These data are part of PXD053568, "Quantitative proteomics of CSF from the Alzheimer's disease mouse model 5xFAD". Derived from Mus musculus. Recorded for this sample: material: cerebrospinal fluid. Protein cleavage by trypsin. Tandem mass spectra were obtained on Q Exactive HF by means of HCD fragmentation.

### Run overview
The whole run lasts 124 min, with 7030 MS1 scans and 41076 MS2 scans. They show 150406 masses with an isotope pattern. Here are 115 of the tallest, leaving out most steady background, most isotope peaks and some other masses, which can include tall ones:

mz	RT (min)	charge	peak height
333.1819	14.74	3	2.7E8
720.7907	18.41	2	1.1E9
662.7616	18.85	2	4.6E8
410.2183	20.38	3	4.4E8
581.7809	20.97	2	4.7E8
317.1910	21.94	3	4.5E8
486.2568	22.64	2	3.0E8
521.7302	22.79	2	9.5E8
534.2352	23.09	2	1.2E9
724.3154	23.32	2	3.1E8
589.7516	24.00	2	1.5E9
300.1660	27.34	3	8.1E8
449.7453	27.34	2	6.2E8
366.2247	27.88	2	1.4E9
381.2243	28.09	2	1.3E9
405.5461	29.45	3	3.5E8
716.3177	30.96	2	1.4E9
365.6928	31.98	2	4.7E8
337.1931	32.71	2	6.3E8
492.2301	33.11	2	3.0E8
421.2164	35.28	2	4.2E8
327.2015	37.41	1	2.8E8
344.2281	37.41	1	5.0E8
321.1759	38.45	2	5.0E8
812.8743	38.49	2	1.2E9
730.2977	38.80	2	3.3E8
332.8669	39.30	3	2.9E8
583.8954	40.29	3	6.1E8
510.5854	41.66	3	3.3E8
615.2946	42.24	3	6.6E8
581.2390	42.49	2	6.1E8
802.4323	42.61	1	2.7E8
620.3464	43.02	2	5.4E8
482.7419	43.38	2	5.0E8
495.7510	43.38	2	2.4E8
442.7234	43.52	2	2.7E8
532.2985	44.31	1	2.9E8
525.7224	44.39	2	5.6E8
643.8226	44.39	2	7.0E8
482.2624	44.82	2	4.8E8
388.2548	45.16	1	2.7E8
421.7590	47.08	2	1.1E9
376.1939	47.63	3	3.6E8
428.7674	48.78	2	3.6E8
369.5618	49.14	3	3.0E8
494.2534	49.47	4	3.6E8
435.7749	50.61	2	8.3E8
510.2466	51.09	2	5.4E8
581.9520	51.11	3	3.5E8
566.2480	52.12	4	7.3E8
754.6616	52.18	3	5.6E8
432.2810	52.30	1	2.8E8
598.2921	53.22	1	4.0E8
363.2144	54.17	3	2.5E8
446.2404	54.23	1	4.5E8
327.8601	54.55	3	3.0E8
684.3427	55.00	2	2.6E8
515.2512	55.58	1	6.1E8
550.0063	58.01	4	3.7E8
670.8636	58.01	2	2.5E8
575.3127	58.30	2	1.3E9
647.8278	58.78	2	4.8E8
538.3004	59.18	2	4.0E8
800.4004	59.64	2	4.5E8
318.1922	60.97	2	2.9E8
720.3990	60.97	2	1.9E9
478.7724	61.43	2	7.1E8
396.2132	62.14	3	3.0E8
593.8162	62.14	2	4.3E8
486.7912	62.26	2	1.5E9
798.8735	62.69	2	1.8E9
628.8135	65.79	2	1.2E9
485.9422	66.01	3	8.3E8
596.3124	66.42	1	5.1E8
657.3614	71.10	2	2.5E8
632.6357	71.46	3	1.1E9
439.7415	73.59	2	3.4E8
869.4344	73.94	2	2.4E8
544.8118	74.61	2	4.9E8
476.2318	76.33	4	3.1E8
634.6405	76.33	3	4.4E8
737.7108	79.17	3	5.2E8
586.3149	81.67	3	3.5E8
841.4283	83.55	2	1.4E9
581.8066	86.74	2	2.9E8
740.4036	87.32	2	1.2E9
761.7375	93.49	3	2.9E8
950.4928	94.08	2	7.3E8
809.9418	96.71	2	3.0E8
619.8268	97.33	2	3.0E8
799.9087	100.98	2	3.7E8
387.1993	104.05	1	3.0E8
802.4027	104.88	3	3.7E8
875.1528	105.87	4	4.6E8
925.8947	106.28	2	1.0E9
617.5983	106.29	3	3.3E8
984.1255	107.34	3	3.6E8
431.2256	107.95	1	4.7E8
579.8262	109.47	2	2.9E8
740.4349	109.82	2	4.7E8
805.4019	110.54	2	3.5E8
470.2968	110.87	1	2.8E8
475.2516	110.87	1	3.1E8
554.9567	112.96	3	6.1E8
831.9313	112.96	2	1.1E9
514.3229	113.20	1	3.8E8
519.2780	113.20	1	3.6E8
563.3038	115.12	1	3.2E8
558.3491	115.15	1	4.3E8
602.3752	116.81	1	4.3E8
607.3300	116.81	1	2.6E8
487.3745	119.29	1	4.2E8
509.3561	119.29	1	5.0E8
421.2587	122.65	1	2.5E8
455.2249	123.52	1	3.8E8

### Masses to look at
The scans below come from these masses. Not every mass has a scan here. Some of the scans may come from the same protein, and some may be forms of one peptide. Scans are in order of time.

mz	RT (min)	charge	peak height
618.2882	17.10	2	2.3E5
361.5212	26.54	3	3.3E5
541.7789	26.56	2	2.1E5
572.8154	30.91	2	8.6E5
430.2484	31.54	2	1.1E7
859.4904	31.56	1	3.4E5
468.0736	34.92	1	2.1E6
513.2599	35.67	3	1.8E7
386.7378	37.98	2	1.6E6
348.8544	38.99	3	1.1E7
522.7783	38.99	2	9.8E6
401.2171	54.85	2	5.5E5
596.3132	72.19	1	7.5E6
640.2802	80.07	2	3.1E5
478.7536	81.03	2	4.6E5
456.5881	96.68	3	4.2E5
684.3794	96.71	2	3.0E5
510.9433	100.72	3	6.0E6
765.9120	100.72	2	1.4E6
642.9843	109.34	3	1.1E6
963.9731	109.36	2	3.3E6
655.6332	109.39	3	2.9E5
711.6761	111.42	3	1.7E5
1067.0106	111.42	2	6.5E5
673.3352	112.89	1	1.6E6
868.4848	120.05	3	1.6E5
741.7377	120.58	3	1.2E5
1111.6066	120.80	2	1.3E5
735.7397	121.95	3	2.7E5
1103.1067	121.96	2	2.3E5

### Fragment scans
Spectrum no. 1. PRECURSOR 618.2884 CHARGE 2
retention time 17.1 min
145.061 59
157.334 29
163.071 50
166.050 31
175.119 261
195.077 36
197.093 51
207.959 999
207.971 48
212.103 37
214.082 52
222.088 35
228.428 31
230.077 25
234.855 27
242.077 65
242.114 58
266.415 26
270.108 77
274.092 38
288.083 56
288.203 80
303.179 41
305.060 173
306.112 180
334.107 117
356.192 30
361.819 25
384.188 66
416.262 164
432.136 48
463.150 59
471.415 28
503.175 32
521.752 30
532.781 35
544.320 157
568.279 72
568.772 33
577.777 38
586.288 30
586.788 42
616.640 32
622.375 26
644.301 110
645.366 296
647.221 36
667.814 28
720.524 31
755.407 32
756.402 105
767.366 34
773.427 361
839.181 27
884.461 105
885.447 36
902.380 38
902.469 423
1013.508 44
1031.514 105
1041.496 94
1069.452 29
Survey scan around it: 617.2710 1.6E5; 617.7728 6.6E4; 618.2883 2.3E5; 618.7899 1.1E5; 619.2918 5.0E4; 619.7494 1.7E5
Annotation: no ion series assigned
Peptide: unidentified

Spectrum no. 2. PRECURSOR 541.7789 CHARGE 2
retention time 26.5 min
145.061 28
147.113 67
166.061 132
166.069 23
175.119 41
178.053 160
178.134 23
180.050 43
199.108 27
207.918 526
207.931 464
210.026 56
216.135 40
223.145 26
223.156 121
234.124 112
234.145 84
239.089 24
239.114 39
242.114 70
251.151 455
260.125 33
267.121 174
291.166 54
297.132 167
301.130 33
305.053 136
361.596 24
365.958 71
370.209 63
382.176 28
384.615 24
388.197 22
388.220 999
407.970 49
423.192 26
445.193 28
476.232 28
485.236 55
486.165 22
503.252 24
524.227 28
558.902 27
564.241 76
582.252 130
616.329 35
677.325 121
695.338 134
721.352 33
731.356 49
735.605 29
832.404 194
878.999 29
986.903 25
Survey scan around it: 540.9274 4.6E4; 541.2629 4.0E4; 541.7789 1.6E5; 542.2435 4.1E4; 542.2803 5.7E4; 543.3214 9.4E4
Annotation:
147.113 → y1 +K
234.145 → y2 +S
291.166 → y3 +G
388.220 → y4 +P
503.252 → y5 +D
616.329 → y6 +L
731.356 → y7 +D
832.404 → y8 +T
485.236 → y9^2 +H
251.151 → b2 +LH
695.338 → b6
216.135 → y2-H2O
370.209 → y4-H2O
476.232 → y9-H2O^2
677.325 → b6-H2O
223.156 → a2
145.061 → internal-GS
239.114 → internal-HT
242.114 → internal-PGS
445.193 → internal-TDLD
Peptide: LHTDLDPGSK [high]
From: Cadherin-8 (Cdh8, P97291)

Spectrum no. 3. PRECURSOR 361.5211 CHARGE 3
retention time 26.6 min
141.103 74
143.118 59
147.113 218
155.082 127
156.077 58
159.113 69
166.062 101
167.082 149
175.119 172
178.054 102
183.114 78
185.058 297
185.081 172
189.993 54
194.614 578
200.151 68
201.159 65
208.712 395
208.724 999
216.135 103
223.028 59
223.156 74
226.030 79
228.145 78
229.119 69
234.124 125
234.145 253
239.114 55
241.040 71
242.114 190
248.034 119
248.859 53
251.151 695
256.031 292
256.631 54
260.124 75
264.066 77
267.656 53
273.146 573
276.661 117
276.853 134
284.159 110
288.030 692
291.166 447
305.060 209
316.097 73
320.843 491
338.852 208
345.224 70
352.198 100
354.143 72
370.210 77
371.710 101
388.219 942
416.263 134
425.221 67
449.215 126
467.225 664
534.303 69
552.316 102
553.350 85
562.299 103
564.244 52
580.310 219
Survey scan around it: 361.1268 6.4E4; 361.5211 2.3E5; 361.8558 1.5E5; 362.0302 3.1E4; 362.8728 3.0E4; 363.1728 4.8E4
Same neutral mass as scan 2, at another charge and at about the same time. Shared peaks include that scan's b2, y1, y2, y3 and y4.
Annotation:
147.113 → y1 +K
234.145 → y2 +S
291.166 → y3 +G
388.219 → y4 +P
194.614 → y4^2
251.151 → b2 +LH
352.198 → b3 +T
467.225 → b4 +D
580.310 → b5 +L
216.135 → y2-H2O
370.210 → y4-H2O
449.215 → b4-H2O
562.299 → b5-H2O
223.156 → a2
552.316 → a5
242.114 → internal-PGS
354.143 → internal-HTD
Peptide: LHTDLDPGSK [high]
From: Cadherin-8 (Cdh8, P97291)

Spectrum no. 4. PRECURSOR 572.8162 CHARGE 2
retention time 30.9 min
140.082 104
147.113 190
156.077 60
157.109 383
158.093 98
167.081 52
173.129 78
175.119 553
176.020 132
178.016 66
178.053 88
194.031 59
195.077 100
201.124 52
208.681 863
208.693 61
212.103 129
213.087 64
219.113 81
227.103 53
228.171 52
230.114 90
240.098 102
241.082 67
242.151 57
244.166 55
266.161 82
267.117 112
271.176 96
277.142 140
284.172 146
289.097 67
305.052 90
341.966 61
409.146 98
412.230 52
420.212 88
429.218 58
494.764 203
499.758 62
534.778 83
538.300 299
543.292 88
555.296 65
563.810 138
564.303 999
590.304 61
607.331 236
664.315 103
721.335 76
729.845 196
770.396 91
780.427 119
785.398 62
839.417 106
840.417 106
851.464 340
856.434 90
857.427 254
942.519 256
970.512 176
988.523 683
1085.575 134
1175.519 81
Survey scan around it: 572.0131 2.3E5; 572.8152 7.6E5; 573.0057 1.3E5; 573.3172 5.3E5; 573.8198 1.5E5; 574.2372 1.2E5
Annotation:
175.119 → y1 +R
538.300 → y4 +YSL
780.427 → y6 +LE
851.464 → y7 +A
988.523 → y8 +H
494.764 → y8^2
607.331 → b5
770.396 → b6 +Y
857.427 → b7 +S
429.218 → b7^2
970.512 → b8 +L
157.109 → y1-H2O
158.093 → y1-NH3
271.176 → y2-NH3
277.142 → b2-NH3
590.304 → b5-NH3
839.417 → b7-H2O
420.212 → b7-H2O^2
942.519 → a8
563.810 → prec-H2O^2
564.303 → prec-NH3^2
173.129 → internal-SL-CO
201.124 → internal-SL
840.417 → b7-H2O 13C
Peptide: RHALEYSLR [high]
From: Limbic system-associated membrane protein (Lsamp, Q8BLK3)

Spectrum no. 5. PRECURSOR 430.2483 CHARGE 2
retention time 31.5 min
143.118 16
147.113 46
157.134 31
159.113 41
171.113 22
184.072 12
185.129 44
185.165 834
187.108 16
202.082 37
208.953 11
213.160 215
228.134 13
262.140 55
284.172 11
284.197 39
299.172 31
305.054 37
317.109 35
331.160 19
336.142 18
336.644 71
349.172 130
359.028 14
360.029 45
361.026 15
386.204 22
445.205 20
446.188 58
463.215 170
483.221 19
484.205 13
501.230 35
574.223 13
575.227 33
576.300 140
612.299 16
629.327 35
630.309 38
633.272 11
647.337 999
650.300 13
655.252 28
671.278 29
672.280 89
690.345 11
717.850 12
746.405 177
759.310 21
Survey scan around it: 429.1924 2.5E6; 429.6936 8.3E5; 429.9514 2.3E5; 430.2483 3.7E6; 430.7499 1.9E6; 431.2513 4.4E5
Annotation:
147.113 → y1 +K
262.140 → y2 +D
349.172 → y3 +S
463.215 → y4 +N
576.300 → y5 +L
647.337 → y6 +A
746.405 → y7 +V
213.160 → b2 +LV
284.197 → b3 +A
331.160 → y3-H2O
445.205 → y4-H2O
446.188 → y4-NH3
629.327 → y6-H2O
630.309 → y6-NH3
185.165 → a2
143.118 → internal-VA-CO
157.134 → internal-AL-CO
171.113 → internal-VA
184.072 → internal-NS-H2O
185.129 → internal-AL
202.082 → internal-NS
228.134 → internal-LN
299.172 → internal-ALN
317.109 → internal-NSD
386.204 → internal-ALNS
Peptide: LVALNSDK [high]
From: Corticosteroid-binding globulin (Serpina6, Q06770)

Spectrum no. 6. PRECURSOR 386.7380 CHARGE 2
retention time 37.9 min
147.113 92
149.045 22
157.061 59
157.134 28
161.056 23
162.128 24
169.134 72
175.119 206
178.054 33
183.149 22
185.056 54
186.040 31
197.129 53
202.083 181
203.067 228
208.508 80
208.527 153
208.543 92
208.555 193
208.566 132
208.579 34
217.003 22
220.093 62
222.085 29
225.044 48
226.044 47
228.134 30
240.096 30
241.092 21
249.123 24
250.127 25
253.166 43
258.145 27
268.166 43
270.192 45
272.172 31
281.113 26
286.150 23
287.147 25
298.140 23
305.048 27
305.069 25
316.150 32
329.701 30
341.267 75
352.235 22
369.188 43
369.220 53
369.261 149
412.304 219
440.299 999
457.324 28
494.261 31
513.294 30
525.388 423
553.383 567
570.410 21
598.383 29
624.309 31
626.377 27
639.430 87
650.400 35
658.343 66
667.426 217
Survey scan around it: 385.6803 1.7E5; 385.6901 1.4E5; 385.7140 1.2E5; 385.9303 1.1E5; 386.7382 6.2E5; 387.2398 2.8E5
Annotation:
220.093 → y2 +NS
270.192 → b2 +RL
369.261 → b3 +V
440.299 → b4 +A
553.383 → b5 +L
667.426 → b6 +N
202.083 → y2-H2O
203.067 → y2-NH3
316.150 → y3-NH3
253.166 → b2-NH3
352.235 → b3-NH3
650.400 → b6-NH3
341.267 → a3
412.304 → a4
525.388 → a5
639.430 → a6
228.134 → internal-LN
Peptide: RLVALNS [fairly high]
From: Corticosteroid-binding globulin (Serpina6, Q06770)

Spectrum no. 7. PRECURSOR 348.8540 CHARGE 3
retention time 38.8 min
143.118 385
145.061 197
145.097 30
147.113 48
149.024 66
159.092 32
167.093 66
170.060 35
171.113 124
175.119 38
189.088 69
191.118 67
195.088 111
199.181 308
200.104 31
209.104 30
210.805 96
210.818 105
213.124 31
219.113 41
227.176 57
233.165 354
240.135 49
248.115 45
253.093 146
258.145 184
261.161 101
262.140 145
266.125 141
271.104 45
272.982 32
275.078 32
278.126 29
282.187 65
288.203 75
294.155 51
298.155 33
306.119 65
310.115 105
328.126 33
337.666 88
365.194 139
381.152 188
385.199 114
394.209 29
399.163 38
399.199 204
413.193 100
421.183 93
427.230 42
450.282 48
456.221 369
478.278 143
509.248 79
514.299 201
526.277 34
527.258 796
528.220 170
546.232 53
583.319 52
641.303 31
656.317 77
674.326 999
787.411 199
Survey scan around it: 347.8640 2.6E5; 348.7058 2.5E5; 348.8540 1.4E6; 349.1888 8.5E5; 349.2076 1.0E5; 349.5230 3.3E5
Annotation:
147.113 → y1 +K
262.140 → y2 +D
399.199 → y3 +H
200.104 → y3^2
456.221 → y4 +G
527.258 → y5 +A
674.326 → y6 +F
337.666 → y6^2
787.411 → y7 +I
394.209 → y7^2
145.061 → b2 +SG
258.145 → b3 +I
509.248 → y5-H2O
656.317 → y6-H2O
240.135 → b3-H2O
143.118 → internal-GI-CO
167.093 → internal-GH-CO
171.113 → internal-GI
191.118 → internal-FA-CO
195.088 → internal-GH
199.181 → internal-II-CO
219.113 → internal-FA
227.176 → internal-II
233.165 → internal-IF-CO
253.093 → internal-HD
261.161 → internal-IF
266.125 → internal-AGH
310.115 → internal-GHD
381.152 → internal-AGHD
413.193 → internal-FAGH
Peptide: SGIIFAGHDK [high]
From: Limbic system-associated membrane protein (Lsamp, Q8BLK3)

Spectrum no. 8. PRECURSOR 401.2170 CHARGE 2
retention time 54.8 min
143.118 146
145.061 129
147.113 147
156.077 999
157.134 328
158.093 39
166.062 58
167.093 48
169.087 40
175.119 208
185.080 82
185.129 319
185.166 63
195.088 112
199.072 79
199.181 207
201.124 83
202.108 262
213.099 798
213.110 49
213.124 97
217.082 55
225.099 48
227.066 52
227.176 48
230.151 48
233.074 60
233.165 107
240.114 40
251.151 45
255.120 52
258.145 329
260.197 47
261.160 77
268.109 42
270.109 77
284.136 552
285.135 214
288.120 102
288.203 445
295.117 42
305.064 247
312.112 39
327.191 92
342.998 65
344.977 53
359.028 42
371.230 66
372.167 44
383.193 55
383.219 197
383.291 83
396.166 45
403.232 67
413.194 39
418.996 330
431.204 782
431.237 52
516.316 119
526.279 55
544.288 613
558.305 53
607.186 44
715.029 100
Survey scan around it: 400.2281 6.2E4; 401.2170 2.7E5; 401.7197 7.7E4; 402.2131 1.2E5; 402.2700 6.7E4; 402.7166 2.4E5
Against scan 7, the neutral mass is about 243.12 Da lighter. Shared peaks include scan 7's b2 and b3. Moved by the same mass: that scan's y3 to 156.077 (y1 here), y4 to 213.099 (y2 here), y5 to 284.136 (y3 here), y6 to 431.204 (y4 here), y7 to 544.288 (y5 here).
Annotation:
156.077 → y1 +H
213.099 → y2 +G
284.136 → y3 +A
431.204 → y4 +F
544.288 → y5 +I
145.061 → b2 +SG
258.145 → b3 +I
371.230 → b4 +I
195.088 → y2-H2O
413.194 → y4-H2O
230.151 → a3
199.181 → internal-II-CO
227.176 → internal-II
233.165 → internal-IF-CO
261.160 → internal-IF
Peptide: SGIIFAGH [high]
From: Limbic system-associated membrane protein (Lsamp, Q8BLK3)

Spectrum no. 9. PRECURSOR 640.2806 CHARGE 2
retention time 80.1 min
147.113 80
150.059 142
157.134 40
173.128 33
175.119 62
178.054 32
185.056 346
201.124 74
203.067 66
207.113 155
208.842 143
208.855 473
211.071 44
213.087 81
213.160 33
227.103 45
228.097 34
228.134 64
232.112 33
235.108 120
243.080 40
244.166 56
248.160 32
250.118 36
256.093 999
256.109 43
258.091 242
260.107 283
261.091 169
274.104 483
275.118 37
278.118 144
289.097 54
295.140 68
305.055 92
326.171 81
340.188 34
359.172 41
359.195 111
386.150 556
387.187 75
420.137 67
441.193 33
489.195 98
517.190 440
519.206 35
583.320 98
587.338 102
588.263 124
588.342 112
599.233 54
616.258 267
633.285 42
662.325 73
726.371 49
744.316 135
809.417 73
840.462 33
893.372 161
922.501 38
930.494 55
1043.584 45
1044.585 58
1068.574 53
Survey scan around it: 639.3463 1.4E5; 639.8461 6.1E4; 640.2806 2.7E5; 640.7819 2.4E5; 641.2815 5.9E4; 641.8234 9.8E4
Annotation:
150.059 → y1 +M
278.118 → y2 +Q
893.372 → y7
203.067 → b2 +DS
274.104 → b3 +A
387.187 → b4 +I
260.107 → y2-H2O
261.091 → y2-NH3
185.056 → b2-H2O
256.093 → b3-H2O
359.195 → a4
386.150 → internal-PC[Carbamidomethyl]Q
420.137 → internal-C[Carbamidomethyl]QM
517.190 → internal-PC[Carbamidomethyl]QM
519.206 → internal-C[Carbamidomethyl]QMV
616.258 → internal-PC[Carbamidomethyl]QMV
744.316 → internal-PC[Carbamidomethyl]QMVQ
Peptide: DSAIPC[Carbamidomethyl]QMVQM [high]
From: Corticosteroid-binding globulin (Serpina6, Q06770)

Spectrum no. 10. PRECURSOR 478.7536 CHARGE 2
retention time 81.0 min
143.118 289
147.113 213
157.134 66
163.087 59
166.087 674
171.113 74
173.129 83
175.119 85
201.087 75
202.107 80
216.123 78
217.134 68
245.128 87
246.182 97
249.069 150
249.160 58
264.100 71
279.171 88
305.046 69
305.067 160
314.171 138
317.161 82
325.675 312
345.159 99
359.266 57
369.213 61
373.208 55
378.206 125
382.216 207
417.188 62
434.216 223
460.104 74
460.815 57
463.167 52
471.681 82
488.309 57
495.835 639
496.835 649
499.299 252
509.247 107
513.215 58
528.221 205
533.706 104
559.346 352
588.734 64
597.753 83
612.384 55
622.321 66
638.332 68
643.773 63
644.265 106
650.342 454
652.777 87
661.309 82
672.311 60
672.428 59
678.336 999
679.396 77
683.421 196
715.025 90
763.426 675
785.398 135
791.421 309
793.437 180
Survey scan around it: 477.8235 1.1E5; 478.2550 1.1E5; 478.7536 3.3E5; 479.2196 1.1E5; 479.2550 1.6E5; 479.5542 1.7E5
Annotation:
166.087 → y1 +F
279.171 → y2 +I
679.396 → y5 +RPF
793.437 → y6 +N
434.216 → b3 +YNR
678.336 → b5 +PF
791.421 → b6 +I
417.188 → b3-NH3
661.309 → b5-NH3
650.342 → a5
763.426 → a6
Peptide: YNRPFIF [high]
From: Corticosteroid-binding globulin (Serpina6, Q06770)

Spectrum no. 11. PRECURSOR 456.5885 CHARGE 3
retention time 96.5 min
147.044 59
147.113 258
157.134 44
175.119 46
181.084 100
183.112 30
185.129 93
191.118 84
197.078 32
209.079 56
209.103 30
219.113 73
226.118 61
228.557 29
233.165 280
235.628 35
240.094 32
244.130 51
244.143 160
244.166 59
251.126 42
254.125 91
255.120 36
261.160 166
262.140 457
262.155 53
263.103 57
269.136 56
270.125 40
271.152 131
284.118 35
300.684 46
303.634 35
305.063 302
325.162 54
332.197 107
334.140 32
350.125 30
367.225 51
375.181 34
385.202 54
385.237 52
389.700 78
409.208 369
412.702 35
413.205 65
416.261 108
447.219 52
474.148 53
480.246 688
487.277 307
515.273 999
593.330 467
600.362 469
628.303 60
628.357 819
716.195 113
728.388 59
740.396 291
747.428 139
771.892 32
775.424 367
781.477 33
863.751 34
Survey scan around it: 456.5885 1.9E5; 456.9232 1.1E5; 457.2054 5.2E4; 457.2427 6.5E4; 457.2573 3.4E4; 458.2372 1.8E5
Annotation:
147.113 → y1 +K
262.140 → y2 +D
409.208 → y3 +F
480.246 → y4 +A
593.330 → y5 +L
740.396 → y6 +F
271.152 → b2 +NR
515.273 → b4 +PF
628.357 → b5 +I
775.424 → b6 +F
244.130 → y2-H2O
254.125 → b2-NH3
487.277 → a4
600.362 → a5
747.428 → a6
157.134 → internal-LA-CO
185.129 → internal-LA
191.118 → internal-AF-CO
219.113 → internal-AF
233.165 → internal-FI-CO
261.160 → internal-FI
263.103 → internal-FD
332.197 → internal-FLA
334.140 → internal-AFD
Peptide: NRPFIFLAFDK [high]
From: Corticosteroid-binding globulin (Serpina6, Q06770)

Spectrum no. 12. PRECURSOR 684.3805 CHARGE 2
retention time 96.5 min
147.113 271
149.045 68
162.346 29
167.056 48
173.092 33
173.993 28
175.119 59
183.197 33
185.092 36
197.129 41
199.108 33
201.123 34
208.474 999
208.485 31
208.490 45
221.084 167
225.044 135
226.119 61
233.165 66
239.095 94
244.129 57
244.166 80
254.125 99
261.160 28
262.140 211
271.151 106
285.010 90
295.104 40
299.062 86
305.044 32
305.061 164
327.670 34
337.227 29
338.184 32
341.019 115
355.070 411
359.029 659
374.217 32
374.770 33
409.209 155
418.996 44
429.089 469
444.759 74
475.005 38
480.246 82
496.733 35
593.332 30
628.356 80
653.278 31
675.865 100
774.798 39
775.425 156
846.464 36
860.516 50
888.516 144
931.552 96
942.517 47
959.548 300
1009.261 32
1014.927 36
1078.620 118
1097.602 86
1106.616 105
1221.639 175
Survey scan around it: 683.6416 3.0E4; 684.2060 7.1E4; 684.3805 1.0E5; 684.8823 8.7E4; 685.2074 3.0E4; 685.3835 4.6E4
The same neutral mass as scan 11, in a different charge state and at about the same time. The peaks in common include scan 11's b2, b5, b6, y1, y2, y3, y4 and y5.
Annotation:
147.113 → y1 +K
262.140 → y2 +D
409.209 → y3 +F
480.246 → y4 +A
593.332 → y5 +L
1097.602 → y9
271.151 → b2 +NR
628.356 → b5 +PFI
775.425 → b6 +F
888.516 → b7 +L
444.759 → b7^2
959.548 → b8 +A
1106.616 → b9 +F
1221.639 → b10 +D
244.129 → y2-H2O
254.125 → b2-NH3
942.517 → b8-NH3
860.516 → a7
931.552 → a8
1078.620 → a9
675.865 → prec-NH3^2
Peptide: NRPFIFLAFDK [high]
From: Corticosteroid-binding globulin (Serpina6, Q06770)

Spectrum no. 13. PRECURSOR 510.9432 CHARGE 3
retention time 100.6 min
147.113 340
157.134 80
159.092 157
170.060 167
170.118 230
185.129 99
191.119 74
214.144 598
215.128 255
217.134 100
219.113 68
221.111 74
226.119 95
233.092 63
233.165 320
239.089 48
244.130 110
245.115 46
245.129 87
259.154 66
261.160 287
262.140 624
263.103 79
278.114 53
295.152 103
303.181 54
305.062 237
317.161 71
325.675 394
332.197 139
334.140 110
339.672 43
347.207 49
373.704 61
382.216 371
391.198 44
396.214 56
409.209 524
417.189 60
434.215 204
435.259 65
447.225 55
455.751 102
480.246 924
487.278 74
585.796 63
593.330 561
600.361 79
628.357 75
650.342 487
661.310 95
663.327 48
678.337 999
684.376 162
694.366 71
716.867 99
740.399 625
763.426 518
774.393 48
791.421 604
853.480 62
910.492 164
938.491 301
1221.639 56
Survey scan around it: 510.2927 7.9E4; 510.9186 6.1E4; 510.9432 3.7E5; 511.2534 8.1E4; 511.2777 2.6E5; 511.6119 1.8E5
Against scan 12, the neutral mass is about 163.06 Da heavier. Recurring here: scan 12's y1, y2, y3, y4 and y5. Moved by the same mass: scan 12's b2 to 434.215 (b3 here), b5 to 791.421 (b6 here), b6 to 938.491 (b7 here).
Annotation:
147.113 → y1 +K
262.140 → y2 +D
409.209 → y3 +F
480.246 → y4 +A
593.330 → y5 +L
740.399 → y6 +F
853.480 → y7 +I
684.376 → y11^2
278.114 → b2 +YN
434.215 → b3 +R
678.337 → b5 +PF
339.672 → b5^2
791.421 → b6 +I
396.214 → b6^2
938.491 → b7 +F
244.130 → y2-H2O
245.115 → y2-NH3
391.198 → y3-H2O
417.189 → b3-NH3
661.310 → b5-NH3
774.393 → b6-NH3
650.342 → a5
763.426 → a6
910.492 → a7
157.134 → internal-LA-CO
185.129 → internal-LA
191.119 → internal-AF-CO
217.134 → internal-PF-CO
219.113 → internal-AF
233.165 → internal-FI-CO
245.129 → internal-PF
261.160 → internal-FI
263.103 → internal-FD
332.197 → internal-FLA
334.140 → internal-AFD
447.225 → internal-LAFD
Peptide: YNRPFIFLAFDK [high]
From: Corticosteroid-binding globulin (Serpina6, Q06770)

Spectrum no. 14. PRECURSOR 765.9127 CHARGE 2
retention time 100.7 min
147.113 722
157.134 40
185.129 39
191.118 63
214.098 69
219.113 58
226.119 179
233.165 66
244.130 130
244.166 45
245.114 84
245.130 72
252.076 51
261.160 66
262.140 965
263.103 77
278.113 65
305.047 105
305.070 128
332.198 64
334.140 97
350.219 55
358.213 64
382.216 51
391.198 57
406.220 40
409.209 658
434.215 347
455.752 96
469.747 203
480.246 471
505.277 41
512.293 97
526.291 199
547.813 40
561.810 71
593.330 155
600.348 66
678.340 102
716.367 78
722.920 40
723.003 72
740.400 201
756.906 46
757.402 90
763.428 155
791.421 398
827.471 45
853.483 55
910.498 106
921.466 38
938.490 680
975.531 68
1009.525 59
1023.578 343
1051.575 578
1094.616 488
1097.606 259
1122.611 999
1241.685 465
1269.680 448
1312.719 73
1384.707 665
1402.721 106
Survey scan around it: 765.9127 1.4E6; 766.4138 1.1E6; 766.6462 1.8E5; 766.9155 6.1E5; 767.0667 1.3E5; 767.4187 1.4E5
Same neutral mass as scan 13, in a different charge state and at about the same time. Shared peaks include that scan's b7, y1, y2, y3, y4, y5, y6 and y7.
Annotation:
147.113 → y1 +K
262.140 → y2 +D
409.209 → y3 +F
480.246 → y4 +A
593.330 → y5 +L
740.400 → y6 +F
853.483 → y7 +I
1097.606 → y9 +PF
278.113 → b2 +YN
434.215 → b3 +R
678.340 → b5 +PF
791.421 → b6 +I
938.490 → b7 +F
469.747 → b7^2
1051.575 → b8 +L
526.291 → b8^2
1122.611 → b9 +A
561.810 → b9^2
1269.680 → b10 +F
1384.707 → b11 +D
244.130 → y2-H2O
245.114 → y2-NH3
391.198 → y3-H2O
921.466 → b7-NH3
406.220 → a3
763.428 → a6
910.498 → a7
1023.578 → a8
1094.616 → a9
1241.685 → a10
756.906 → prec-H2O^2
757.402 → prec-NH3^2
157.134 → internal-LA-CO
185.129 → internal-LA
191.118 → internal-AF-CO
219.113 → internal-AF
233.165 → internal-FI-CO
245.130 → internal-PF
261.160 → internal-FI
263.103 → internal-FD
332.198 → internal-FLA
334.140 → internal-AFD
358.213 → internal-PFI
Peptide: YNRPFIFLAFDK [high]
From: Corticosteroid-binding globulin (Serpina6, Q06770)

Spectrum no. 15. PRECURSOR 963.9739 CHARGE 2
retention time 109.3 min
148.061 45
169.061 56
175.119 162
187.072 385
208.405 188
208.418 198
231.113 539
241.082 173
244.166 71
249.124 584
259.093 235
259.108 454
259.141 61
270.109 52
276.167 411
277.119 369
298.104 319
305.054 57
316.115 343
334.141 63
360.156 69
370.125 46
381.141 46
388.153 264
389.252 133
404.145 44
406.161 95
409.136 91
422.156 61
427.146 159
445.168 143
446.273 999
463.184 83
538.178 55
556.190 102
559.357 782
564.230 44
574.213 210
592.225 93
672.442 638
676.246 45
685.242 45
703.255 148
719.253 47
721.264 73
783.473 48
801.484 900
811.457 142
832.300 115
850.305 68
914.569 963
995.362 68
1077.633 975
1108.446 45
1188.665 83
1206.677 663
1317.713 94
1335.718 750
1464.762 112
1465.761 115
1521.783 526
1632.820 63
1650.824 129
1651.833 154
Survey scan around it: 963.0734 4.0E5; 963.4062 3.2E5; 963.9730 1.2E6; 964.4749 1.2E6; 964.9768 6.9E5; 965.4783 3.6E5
Annotation:
175.119 → y1 +R
276.167 → y2 +T
389.252 → y3 +I
446.273 → y4 +G
559.357 → y5 +L
672.442 → y6 +I
801.484 → y7 +E
914.569 → y8 +L
1077.633 → y9 +Y
1206.677 → y10 +E
1335.718 → y11 +E
1464.762 → y12 +E
1521.783 → y13 +G
1650.824 → y14 +E
277.119 → b2 +EF
406.161 → b3 +E
463.184 → b4 +G
592.225 → b5 +E
721.264 → b6 +E
850.305 → b7 +E
259.141 → y2-NH3
783.473 → y7-H2O
1188.665 → y10-H2O
1317.713 → y11-H2O
1632.820 → y14-H2O
259.108 → b2-H2O
388.153 → b3-H2O
574.213 → b5-H2O
703.255 → b6-H2O
832.300 → b7-H2O
995.362 → b8-H2O
1108.446 → b9-H2O
249.124 → a2
564.230 → a5
169.061 → internal-EG-H2O
187.072 → internal-EG
241.082 → internal-EE-H2O
259.093 → internal-EE
298.104 → internal-EGE-H2O
316.115 → internal-EGE
334.141 → internal-FEG
404.145 → internal-EEY-H2O
422.156 → internal-EEY
1465.761 → y12 13C
1651.833 → y14 13C
Peptide: EFEGEEEYLEILGITR [high]
From: Limbic system-associated membrane protein (Lsamp, Q8BLK3)

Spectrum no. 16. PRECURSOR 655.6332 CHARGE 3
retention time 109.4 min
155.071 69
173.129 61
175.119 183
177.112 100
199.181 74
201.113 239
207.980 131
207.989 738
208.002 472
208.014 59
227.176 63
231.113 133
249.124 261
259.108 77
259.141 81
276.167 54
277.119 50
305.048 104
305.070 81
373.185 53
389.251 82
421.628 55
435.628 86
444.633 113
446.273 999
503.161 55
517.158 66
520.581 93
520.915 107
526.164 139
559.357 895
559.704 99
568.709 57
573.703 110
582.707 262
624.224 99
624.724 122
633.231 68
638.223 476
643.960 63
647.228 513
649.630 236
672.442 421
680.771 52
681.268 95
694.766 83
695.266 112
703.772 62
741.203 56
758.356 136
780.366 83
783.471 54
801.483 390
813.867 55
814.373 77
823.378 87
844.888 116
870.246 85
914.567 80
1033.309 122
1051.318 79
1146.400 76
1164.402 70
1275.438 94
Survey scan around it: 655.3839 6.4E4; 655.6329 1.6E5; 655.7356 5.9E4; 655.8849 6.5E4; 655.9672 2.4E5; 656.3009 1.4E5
Compared with scan 15, the neutral mass is about 37.94 Da heavier. Recurring here: scan 15's y1, y2, y3, y4, y5, y6, y7 and y8.
Annotation:
175.119 → y1 +R
276.167 → y2 +T
389.251 → y3 +I
446.273 → y4 +G
559.357 → y5 +L
672.442 → y6 +I
801.483 → y7 +E
914.567 → y8 +L
780.366 → y13^2
520.581 → y13^3
844.888 → y14^2 +E
277.119 → b2 +EF
1051.318 → b8
1164.402 → b9 +L
259.141 → y2-NH3
783.471 → y7-H2O
259.108 → b2-H2O
741.203 → b6-H2O
870.246 → b7-H2O
1033.309 → b8-H2O
1146.400 → b9-H2O
1275.438 → b10-H2O
249.124 → a2
649.630 → prec-H2O^3
199.181 → internal-IL-CO
227.176 → internal-IL
520.915 → y13^3 13C
Peptide: EFEGEEEYLEILGITR plus a calcium ion in place of two protons (+37.947 Da), site not determined [fairly high]
From: Limbic system-associated membrane protein (Lsamp, Q8BLK3)

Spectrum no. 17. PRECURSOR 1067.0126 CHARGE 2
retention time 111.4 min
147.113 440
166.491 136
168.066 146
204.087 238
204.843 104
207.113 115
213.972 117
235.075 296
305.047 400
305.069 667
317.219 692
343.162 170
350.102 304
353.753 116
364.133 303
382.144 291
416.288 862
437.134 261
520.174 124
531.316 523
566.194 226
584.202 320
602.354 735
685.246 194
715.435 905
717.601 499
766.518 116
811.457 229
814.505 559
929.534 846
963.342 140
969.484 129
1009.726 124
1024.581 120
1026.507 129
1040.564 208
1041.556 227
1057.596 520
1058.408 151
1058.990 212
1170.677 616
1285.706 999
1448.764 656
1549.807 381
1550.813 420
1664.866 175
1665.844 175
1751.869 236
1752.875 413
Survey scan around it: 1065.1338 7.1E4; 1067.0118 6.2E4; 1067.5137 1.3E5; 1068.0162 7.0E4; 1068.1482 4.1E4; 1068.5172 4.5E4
Annotation:
147.113 → y1 +K
317.219 → y3 +GI
416.288 → y4 +V
531.316 → y5 +D
602.354 → y6 +A
715.435 → y7 +L
814.505 → y8 +V
929.534 → y9 +D
1057.596 → y10 +Q
1170.677 → y11 +L
1285.706 → y12 +D
1448.764 → y13 +Y
1549.807 → y14 +T
1751.869 → y16 +SD
382.144 → b3 +FSM[Oxidation]
584.202 → b5 +SD
685.246 → b6 +T
963.342 → b8 +YD
1040.564 → y10-NH3
364.133 → b3-H2O
566.194 → b5-H2O
1058.408 → b9-H2O
207.113 → a2
235.075 → internal-SM[Oxidation]
343.162 → internal-QDV
350.102 → internal-M[Oxidation]SD
437.134 → internal-SM[Oxidation]SD
1550.813 → y14 13C
1752.875 → y16 13C
Peptide: FSM[Oxidation]SDTYDLQDVLADVGIK [high]
From: Corticosteroid-binding globulin (Serpina6, Q06770)

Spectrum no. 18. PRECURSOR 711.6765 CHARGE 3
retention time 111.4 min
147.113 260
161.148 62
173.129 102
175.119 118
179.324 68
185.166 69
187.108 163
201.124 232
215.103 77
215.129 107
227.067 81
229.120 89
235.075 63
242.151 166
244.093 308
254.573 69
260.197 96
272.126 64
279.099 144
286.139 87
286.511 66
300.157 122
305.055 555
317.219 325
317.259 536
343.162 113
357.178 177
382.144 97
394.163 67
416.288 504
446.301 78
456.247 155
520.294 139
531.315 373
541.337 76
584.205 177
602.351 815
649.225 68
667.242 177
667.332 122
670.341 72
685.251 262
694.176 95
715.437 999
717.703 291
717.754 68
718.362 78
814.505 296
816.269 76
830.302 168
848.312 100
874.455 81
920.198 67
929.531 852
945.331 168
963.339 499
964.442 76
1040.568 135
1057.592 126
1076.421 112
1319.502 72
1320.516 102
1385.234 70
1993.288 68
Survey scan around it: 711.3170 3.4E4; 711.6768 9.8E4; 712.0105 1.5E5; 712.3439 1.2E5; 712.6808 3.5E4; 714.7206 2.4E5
The same neutral mass as scan 17, at another charge and at about the same time. The peaks in common include scan 17's y3, y4, y5, y6, y7, y8, y9 and y10.
Annotation:
147.113 → y1 +K
260.197 → y2 +I
317.219 → y3 +G
416.288 → y4 +V
531.315 → y5 +D
602.351 → y6 +A
715.437 → y7 +L
814.505 → y8 +V
929.531 → y9 +D
1057.592 → y10 +Q
382.144 → b3 +FSM[Oxidation]
584.205 → b5 +SD
685.251 → b6 +T
848.312 → b7 +Y
963.339 → b8 +D
1076.421 → b9 +L
1319.502 → b11 +QD
1040.568 → y10-NH3
520.294 → y10-H2O^2
667.242 → b6-H2O
830.302 → b7-H2O
945.331 → b8-H2O
187.108 → internal-DV-CO
201.124 → internal-DL-CO
215.103 → internal-DV
229.120 → internal-DL
235.075 → internal-SM[Oxidation]
242.151 → internal-LQ
244.093 → internal-QD
272.126 → internal-DVG
279.099 → internal-YD
286.139 → internal-ADV
300.157 → internal-LAD
343.162 → internal-QDV
357.178 → internal-DLQ
456.247 → internal-LQDV
1320.516 → b11 13C
Peptide: FSM[Oxidation]SDTYDLQDVLADVGIK [high]
From: Corticosteroid-binding globulin (Serpina6, Q06770)

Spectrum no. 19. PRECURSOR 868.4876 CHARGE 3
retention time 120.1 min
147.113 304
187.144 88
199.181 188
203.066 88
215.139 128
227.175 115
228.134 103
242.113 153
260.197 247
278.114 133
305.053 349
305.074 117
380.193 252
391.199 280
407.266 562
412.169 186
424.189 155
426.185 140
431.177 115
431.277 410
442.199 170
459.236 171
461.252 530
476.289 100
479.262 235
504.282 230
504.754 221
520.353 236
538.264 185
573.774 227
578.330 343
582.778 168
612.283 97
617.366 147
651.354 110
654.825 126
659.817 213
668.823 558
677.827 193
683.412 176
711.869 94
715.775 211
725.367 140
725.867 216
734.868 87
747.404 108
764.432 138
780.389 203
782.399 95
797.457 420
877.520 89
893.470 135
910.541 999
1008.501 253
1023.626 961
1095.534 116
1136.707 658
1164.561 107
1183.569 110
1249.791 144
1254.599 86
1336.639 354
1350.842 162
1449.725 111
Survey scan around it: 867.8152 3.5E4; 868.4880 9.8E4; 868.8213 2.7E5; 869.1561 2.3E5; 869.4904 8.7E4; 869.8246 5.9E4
Annotation:
147.113 → y1 +K
260.197 → y2 +L
407.266 → y3 +F
520.353 → y4 +I
683.412 → y5 +Y
797.457 → y6 +N
910.541 → y7 +I
1023.626 → y8 +L
1136.707 → y9 +I
1249.791 → y10 +L
1350.842 → y11 +T
380.193 → b3 +IEH
479.262 → b4 +V
578.330 → b5 +V
780.389 → b7 +SD
893.470 → b8 +L
1008.501 → b9 +D
504.754 → b9^2
1095.534 → b10 +S
677.827 → b13^2 +SAT
461.252 → b4-H2O
1164.561 → b11-H2O
582.778 → b11-H2O^2
1336.639 → b13-H2O
668.823 → b13-H2O^2
1449.725 → b14-H2O
725.367 → b14-H2O^2
215.139 → a2
199.181 → internal-LI-CO
203.066 → internal-SD
227.175 → internal-LI
228.134 → internal-IN
278.114 → internal-NY
391.199 → internal-INY
431.177 → internal-SDLD
504.282 → internal-LINY
538.264 → internal-NYIF
725.867 → b14-H2O^2 13C
Peptide: IEHVVSDLDSSATLILINYIFLK [low]; LEHVVSDLDSSATLILINYIFLK [low]
The sequence fits with Ile and with Leu.
From: Corticosteroid-binding globulin (Serpina6, Q06770)

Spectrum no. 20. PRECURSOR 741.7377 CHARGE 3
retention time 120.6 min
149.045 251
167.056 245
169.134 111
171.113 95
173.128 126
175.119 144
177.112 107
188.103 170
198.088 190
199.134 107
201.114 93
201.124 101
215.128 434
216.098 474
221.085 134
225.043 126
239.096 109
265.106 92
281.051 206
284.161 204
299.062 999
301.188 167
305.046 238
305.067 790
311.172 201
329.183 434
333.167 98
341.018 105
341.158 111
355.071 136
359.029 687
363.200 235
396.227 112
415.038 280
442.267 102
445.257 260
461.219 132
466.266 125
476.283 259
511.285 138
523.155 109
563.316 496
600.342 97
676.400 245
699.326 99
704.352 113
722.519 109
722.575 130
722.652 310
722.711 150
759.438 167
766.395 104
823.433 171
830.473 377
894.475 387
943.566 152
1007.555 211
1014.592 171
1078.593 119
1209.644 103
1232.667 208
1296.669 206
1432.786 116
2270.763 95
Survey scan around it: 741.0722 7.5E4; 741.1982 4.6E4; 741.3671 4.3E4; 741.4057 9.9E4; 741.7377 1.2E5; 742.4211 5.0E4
Annotation:
175.119 → y1 +R
363.200 → y3 +ST
476.283 → y4 +L
563.316 → y5 +S
676.400 → y6 +L
823.433 → y7 +M[Oxidation]
894.475 → y8 +A
1007.555 → y9 +L
1078.593 → y10 +A
1209.644 → y11 +M
1296.669 → y12 +S
216.098 → b2 +NT
329.183 → b3 +L
442.267 → b4 +I
759.438 → y7-CH4SO
830.473 → y8-CH4SO
1014.592 → y10-CH4SO
1232.667 → y12-CH4SO
1432.786 → y14-CH4SO
198.088 → b2-H2O
311.172 → b3-H2O
511.285 → b5-H2O
188.103 → a2
301.188 → a3
284.161 → internal-SPV
Peptide: NTLISPVSISMALAM[Oxidation]LSLSTR via the M+2 peak [high]
From: Corticosteroid-binding globulin (Serpina6, Q06770)

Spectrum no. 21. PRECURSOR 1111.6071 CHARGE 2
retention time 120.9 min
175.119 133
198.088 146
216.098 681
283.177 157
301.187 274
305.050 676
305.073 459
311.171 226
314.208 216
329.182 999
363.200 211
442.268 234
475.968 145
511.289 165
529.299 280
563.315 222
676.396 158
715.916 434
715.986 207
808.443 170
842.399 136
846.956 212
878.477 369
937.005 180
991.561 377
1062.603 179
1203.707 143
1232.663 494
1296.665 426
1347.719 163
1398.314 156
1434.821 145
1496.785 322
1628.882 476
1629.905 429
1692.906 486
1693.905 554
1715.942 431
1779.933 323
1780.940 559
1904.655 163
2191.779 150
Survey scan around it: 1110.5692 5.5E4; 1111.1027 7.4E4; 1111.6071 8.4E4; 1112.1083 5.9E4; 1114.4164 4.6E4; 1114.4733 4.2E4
Annotation:
175.119 → y1 +R
363.200 → y3 +ST
563.315 → y5 +SL
676.396 → y6 +L
878.477 → y8 +AM
991.561 → y9 +L
1062.603 → y10 +A
1296.665 → y12 +SM[Oxidation]
1496.785 → y14 +SI
1692.906 → y16 +PV
846.956 → y16^2
1779.933 → y17 +S
216.098 → b2 +NT
329.182 → b3 +L
442.268 → b4 +I
529.299 → b5 +S
1232.663 → y12-CH4SO
1715.942 → y17-CH4SO
198.088 → b2-H2O
311.171 → b3-H2O
511.289 → b5-H2O
301.187 → a3
314.208 → internal-LIS
1693.905 → y16 13C
1780.940 → y17 13C
Peptide: NTLISPVSISM[Oxidation]ALAMLSLSTR via the M+1 peak [high]
From: Corticosteroid-binding globulin (Serpina6, Q06770)

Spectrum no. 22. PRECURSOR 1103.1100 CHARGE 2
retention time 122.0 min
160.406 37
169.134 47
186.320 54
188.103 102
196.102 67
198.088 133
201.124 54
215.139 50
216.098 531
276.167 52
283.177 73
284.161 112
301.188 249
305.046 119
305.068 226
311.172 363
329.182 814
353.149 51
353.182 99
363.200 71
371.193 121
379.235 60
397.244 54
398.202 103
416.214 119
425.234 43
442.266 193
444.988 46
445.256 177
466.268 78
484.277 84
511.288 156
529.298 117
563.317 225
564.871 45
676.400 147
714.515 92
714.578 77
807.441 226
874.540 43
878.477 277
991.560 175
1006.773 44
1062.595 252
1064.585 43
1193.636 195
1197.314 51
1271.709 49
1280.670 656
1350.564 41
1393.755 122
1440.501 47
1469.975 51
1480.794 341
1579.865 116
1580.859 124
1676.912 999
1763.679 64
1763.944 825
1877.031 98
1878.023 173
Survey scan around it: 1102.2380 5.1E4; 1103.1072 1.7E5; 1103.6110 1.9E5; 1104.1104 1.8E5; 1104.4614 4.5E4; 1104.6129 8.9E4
Annotation:
276.167 → y2 +TR
363.200 → y3 +S
563.317 → y5 +SL
676.400 → y6 +L
807.441 → y7 +M
878.477 → y8 +A
991.560 → y9 +L
1062.595 → y10 +A
1193.636 → y11 +M
1280.670 → y12 +S
1393.755 → y13 +I
1480.794 → y14 +S
1579.865 → y15 +V
1676.912 → y16 +P
1763.944 → y17 +S
1877.031 → y18 +I
216.098 → b2 +NT
329.182 → b3 +L
442.266 → b4 +I
529.298 → b5 +S
198.088 → b2-H2O
311.172 → b3-H2O
511.288 → b5-H2O
188.103 → a2
301.188 → a3
201.124 → internal-IS
215.139 → internal-TL
284.161 → internal-SPV
371.193 → internal-SPVS
397.244 → internal-ISPV
484.277 → internal-PVSIS
1580.859 → y15 13C
1878.023 → y18 13C
Peptide: NTLISPVSISMALAMLSLSTR [high]
From: Corticosteroid-binding globulin (Serpina6, Q06770)

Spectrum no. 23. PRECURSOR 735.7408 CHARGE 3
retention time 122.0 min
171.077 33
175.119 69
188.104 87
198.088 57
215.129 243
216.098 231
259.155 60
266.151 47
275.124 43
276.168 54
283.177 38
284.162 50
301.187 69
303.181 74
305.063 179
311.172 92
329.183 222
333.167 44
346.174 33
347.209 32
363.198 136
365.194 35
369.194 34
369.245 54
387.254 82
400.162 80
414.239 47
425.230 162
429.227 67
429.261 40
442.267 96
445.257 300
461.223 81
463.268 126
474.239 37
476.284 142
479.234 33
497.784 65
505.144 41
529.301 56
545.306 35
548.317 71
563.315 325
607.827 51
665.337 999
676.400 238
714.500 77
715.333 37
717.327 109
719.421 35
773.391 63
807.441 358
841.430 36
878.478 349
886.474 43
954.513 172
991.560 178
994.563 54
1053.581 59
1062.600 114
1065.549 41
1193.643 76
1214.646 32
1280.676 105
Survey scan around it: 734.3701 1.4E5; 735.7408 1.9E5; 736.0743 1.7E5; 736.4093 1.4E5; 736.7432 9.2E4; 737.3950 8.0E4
Same neutral mass as scan 22, in a different charge state and at about the same time. The peaks in common include that scan's y5, y6, y7, y8, y9, y10, y11 and y12.
Annotation:
175.119 → y1 +R
276.168 → y2 +T
363.198 → y3 +S
476.284 → y4 +L
563.315 → y5 +S
676.400 → y6 +L
807.441 → y7 +M
878.478 → y8 +A
991.560 → y9 +L
1062.600 → y10 +A
1193.643 → y11 +M
1280.676 → y12 +S
216.098 → b2 +NT
329.183 → b3 +L
442.267 → b4 +I
529.301 → b5 +S
1214.646 → b12
346.174 → y3-NH3
545.306 → y5-H2O
198.088 → b2-H2O
311.172 → b3-H2O
994.563 → b10-H2O
188.104 → a2
301.187 → a3
266.151 → internal-SPV-H2O
284.162 → internal-SPV
Peptide: NTLISPVSISMALAMLSLSTR [high]
From: Corticosteroid-binding globulin (Serpina6, Q06770)

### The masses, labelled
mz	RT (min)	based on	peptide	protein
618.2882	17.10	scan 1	unlabelled	-
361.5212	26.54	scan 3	LHTDLDPGSK	Cdh8
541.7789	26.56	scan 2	LHTDLDPGSK	Cdh8
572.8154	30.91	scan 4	RHALEYSLR	Lsamp
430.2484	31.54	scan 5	LVALNSDK	Serpina6
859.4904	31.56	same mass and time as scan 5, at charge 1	LVALNSDK	Serpina6
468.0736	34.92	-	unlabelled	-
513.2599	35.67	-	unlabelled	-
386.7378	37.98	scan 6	RLVALNS	Serpina6
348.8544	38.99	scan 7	SGIIFAGHDK	Lsamp
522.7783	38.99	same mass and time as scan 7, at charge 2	SGIIFAGHDK	Lsamp
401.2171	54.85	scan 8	SGIIFAGH	Lsamp
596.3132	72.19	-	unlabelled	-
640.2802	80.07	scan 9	DSAIPC[Carbamidomethyl]QMVQM	Serpina6
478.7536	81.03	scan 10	YNRPFIF	Serpina6
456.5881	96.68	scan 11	NRPFIFLAFDK	Serpina6
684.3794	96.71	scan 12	NRPFIFLAFDK	Serpina6
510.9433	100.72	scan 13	YNRPFIFLAFDK	Serpina6
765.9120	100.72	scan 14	YNRPFIFLAFDK	Serpina6
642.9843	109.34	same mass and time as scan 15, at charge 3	EFEGEEEYLEILGITR	Lsamp
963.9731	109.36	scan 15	EFEGEEEYLEILGITR	Lsamp
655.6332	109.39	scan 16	EFEGEEEYLEILGITR plus a calcium ion in place of two protons (+37.947 Da), site not determined	Lsamp
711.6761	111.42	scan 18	FSM[Oxidation]SDTYDLQDVLADVGIK	Serpina6
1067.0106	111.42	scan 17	FSM[Oxidation]SDTYDLQDVLADVGIK	Serpina6
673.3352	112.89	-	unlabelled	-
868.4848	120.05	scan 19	IEHVVSDLDSSATLILINYIFLK (I or L uncertain)	Serpina6
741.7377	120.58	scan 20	NTLISPVSISMALAM[Oxidation]LSLSTR via the M+2 peak	Serpina6
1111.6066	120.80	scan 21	NTLISPVSISM[Oxidation]ALAMLSLSTR via the M+1 peak	Serpina6
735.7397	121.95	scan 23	NTLISPVSISMALAMLSLSTR	Serpina6
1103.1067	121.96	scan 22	NTLISPVSISMALAMLSLSTR	Serpina6

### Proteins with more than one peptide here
- Scans 4, 7, 8, 15 and 16: 4 peptides of Limbic system-associated membrane protein (Lsamp, Q8BLK3). These scans cover residues 68-77, 89-97 and 174-189 of its 341 residues.
- Scans 5, 6, 9, 10, 11, 12, 13, 14, 17, 18, 19, 20, 21, 22 and 23: 9 peptides of Corticosteroid-binding globulin (Serpina6, Q06770). These scans cover residues 48-77, 175-197, 238-248, 297-315 and 371-382 of its 397 residues.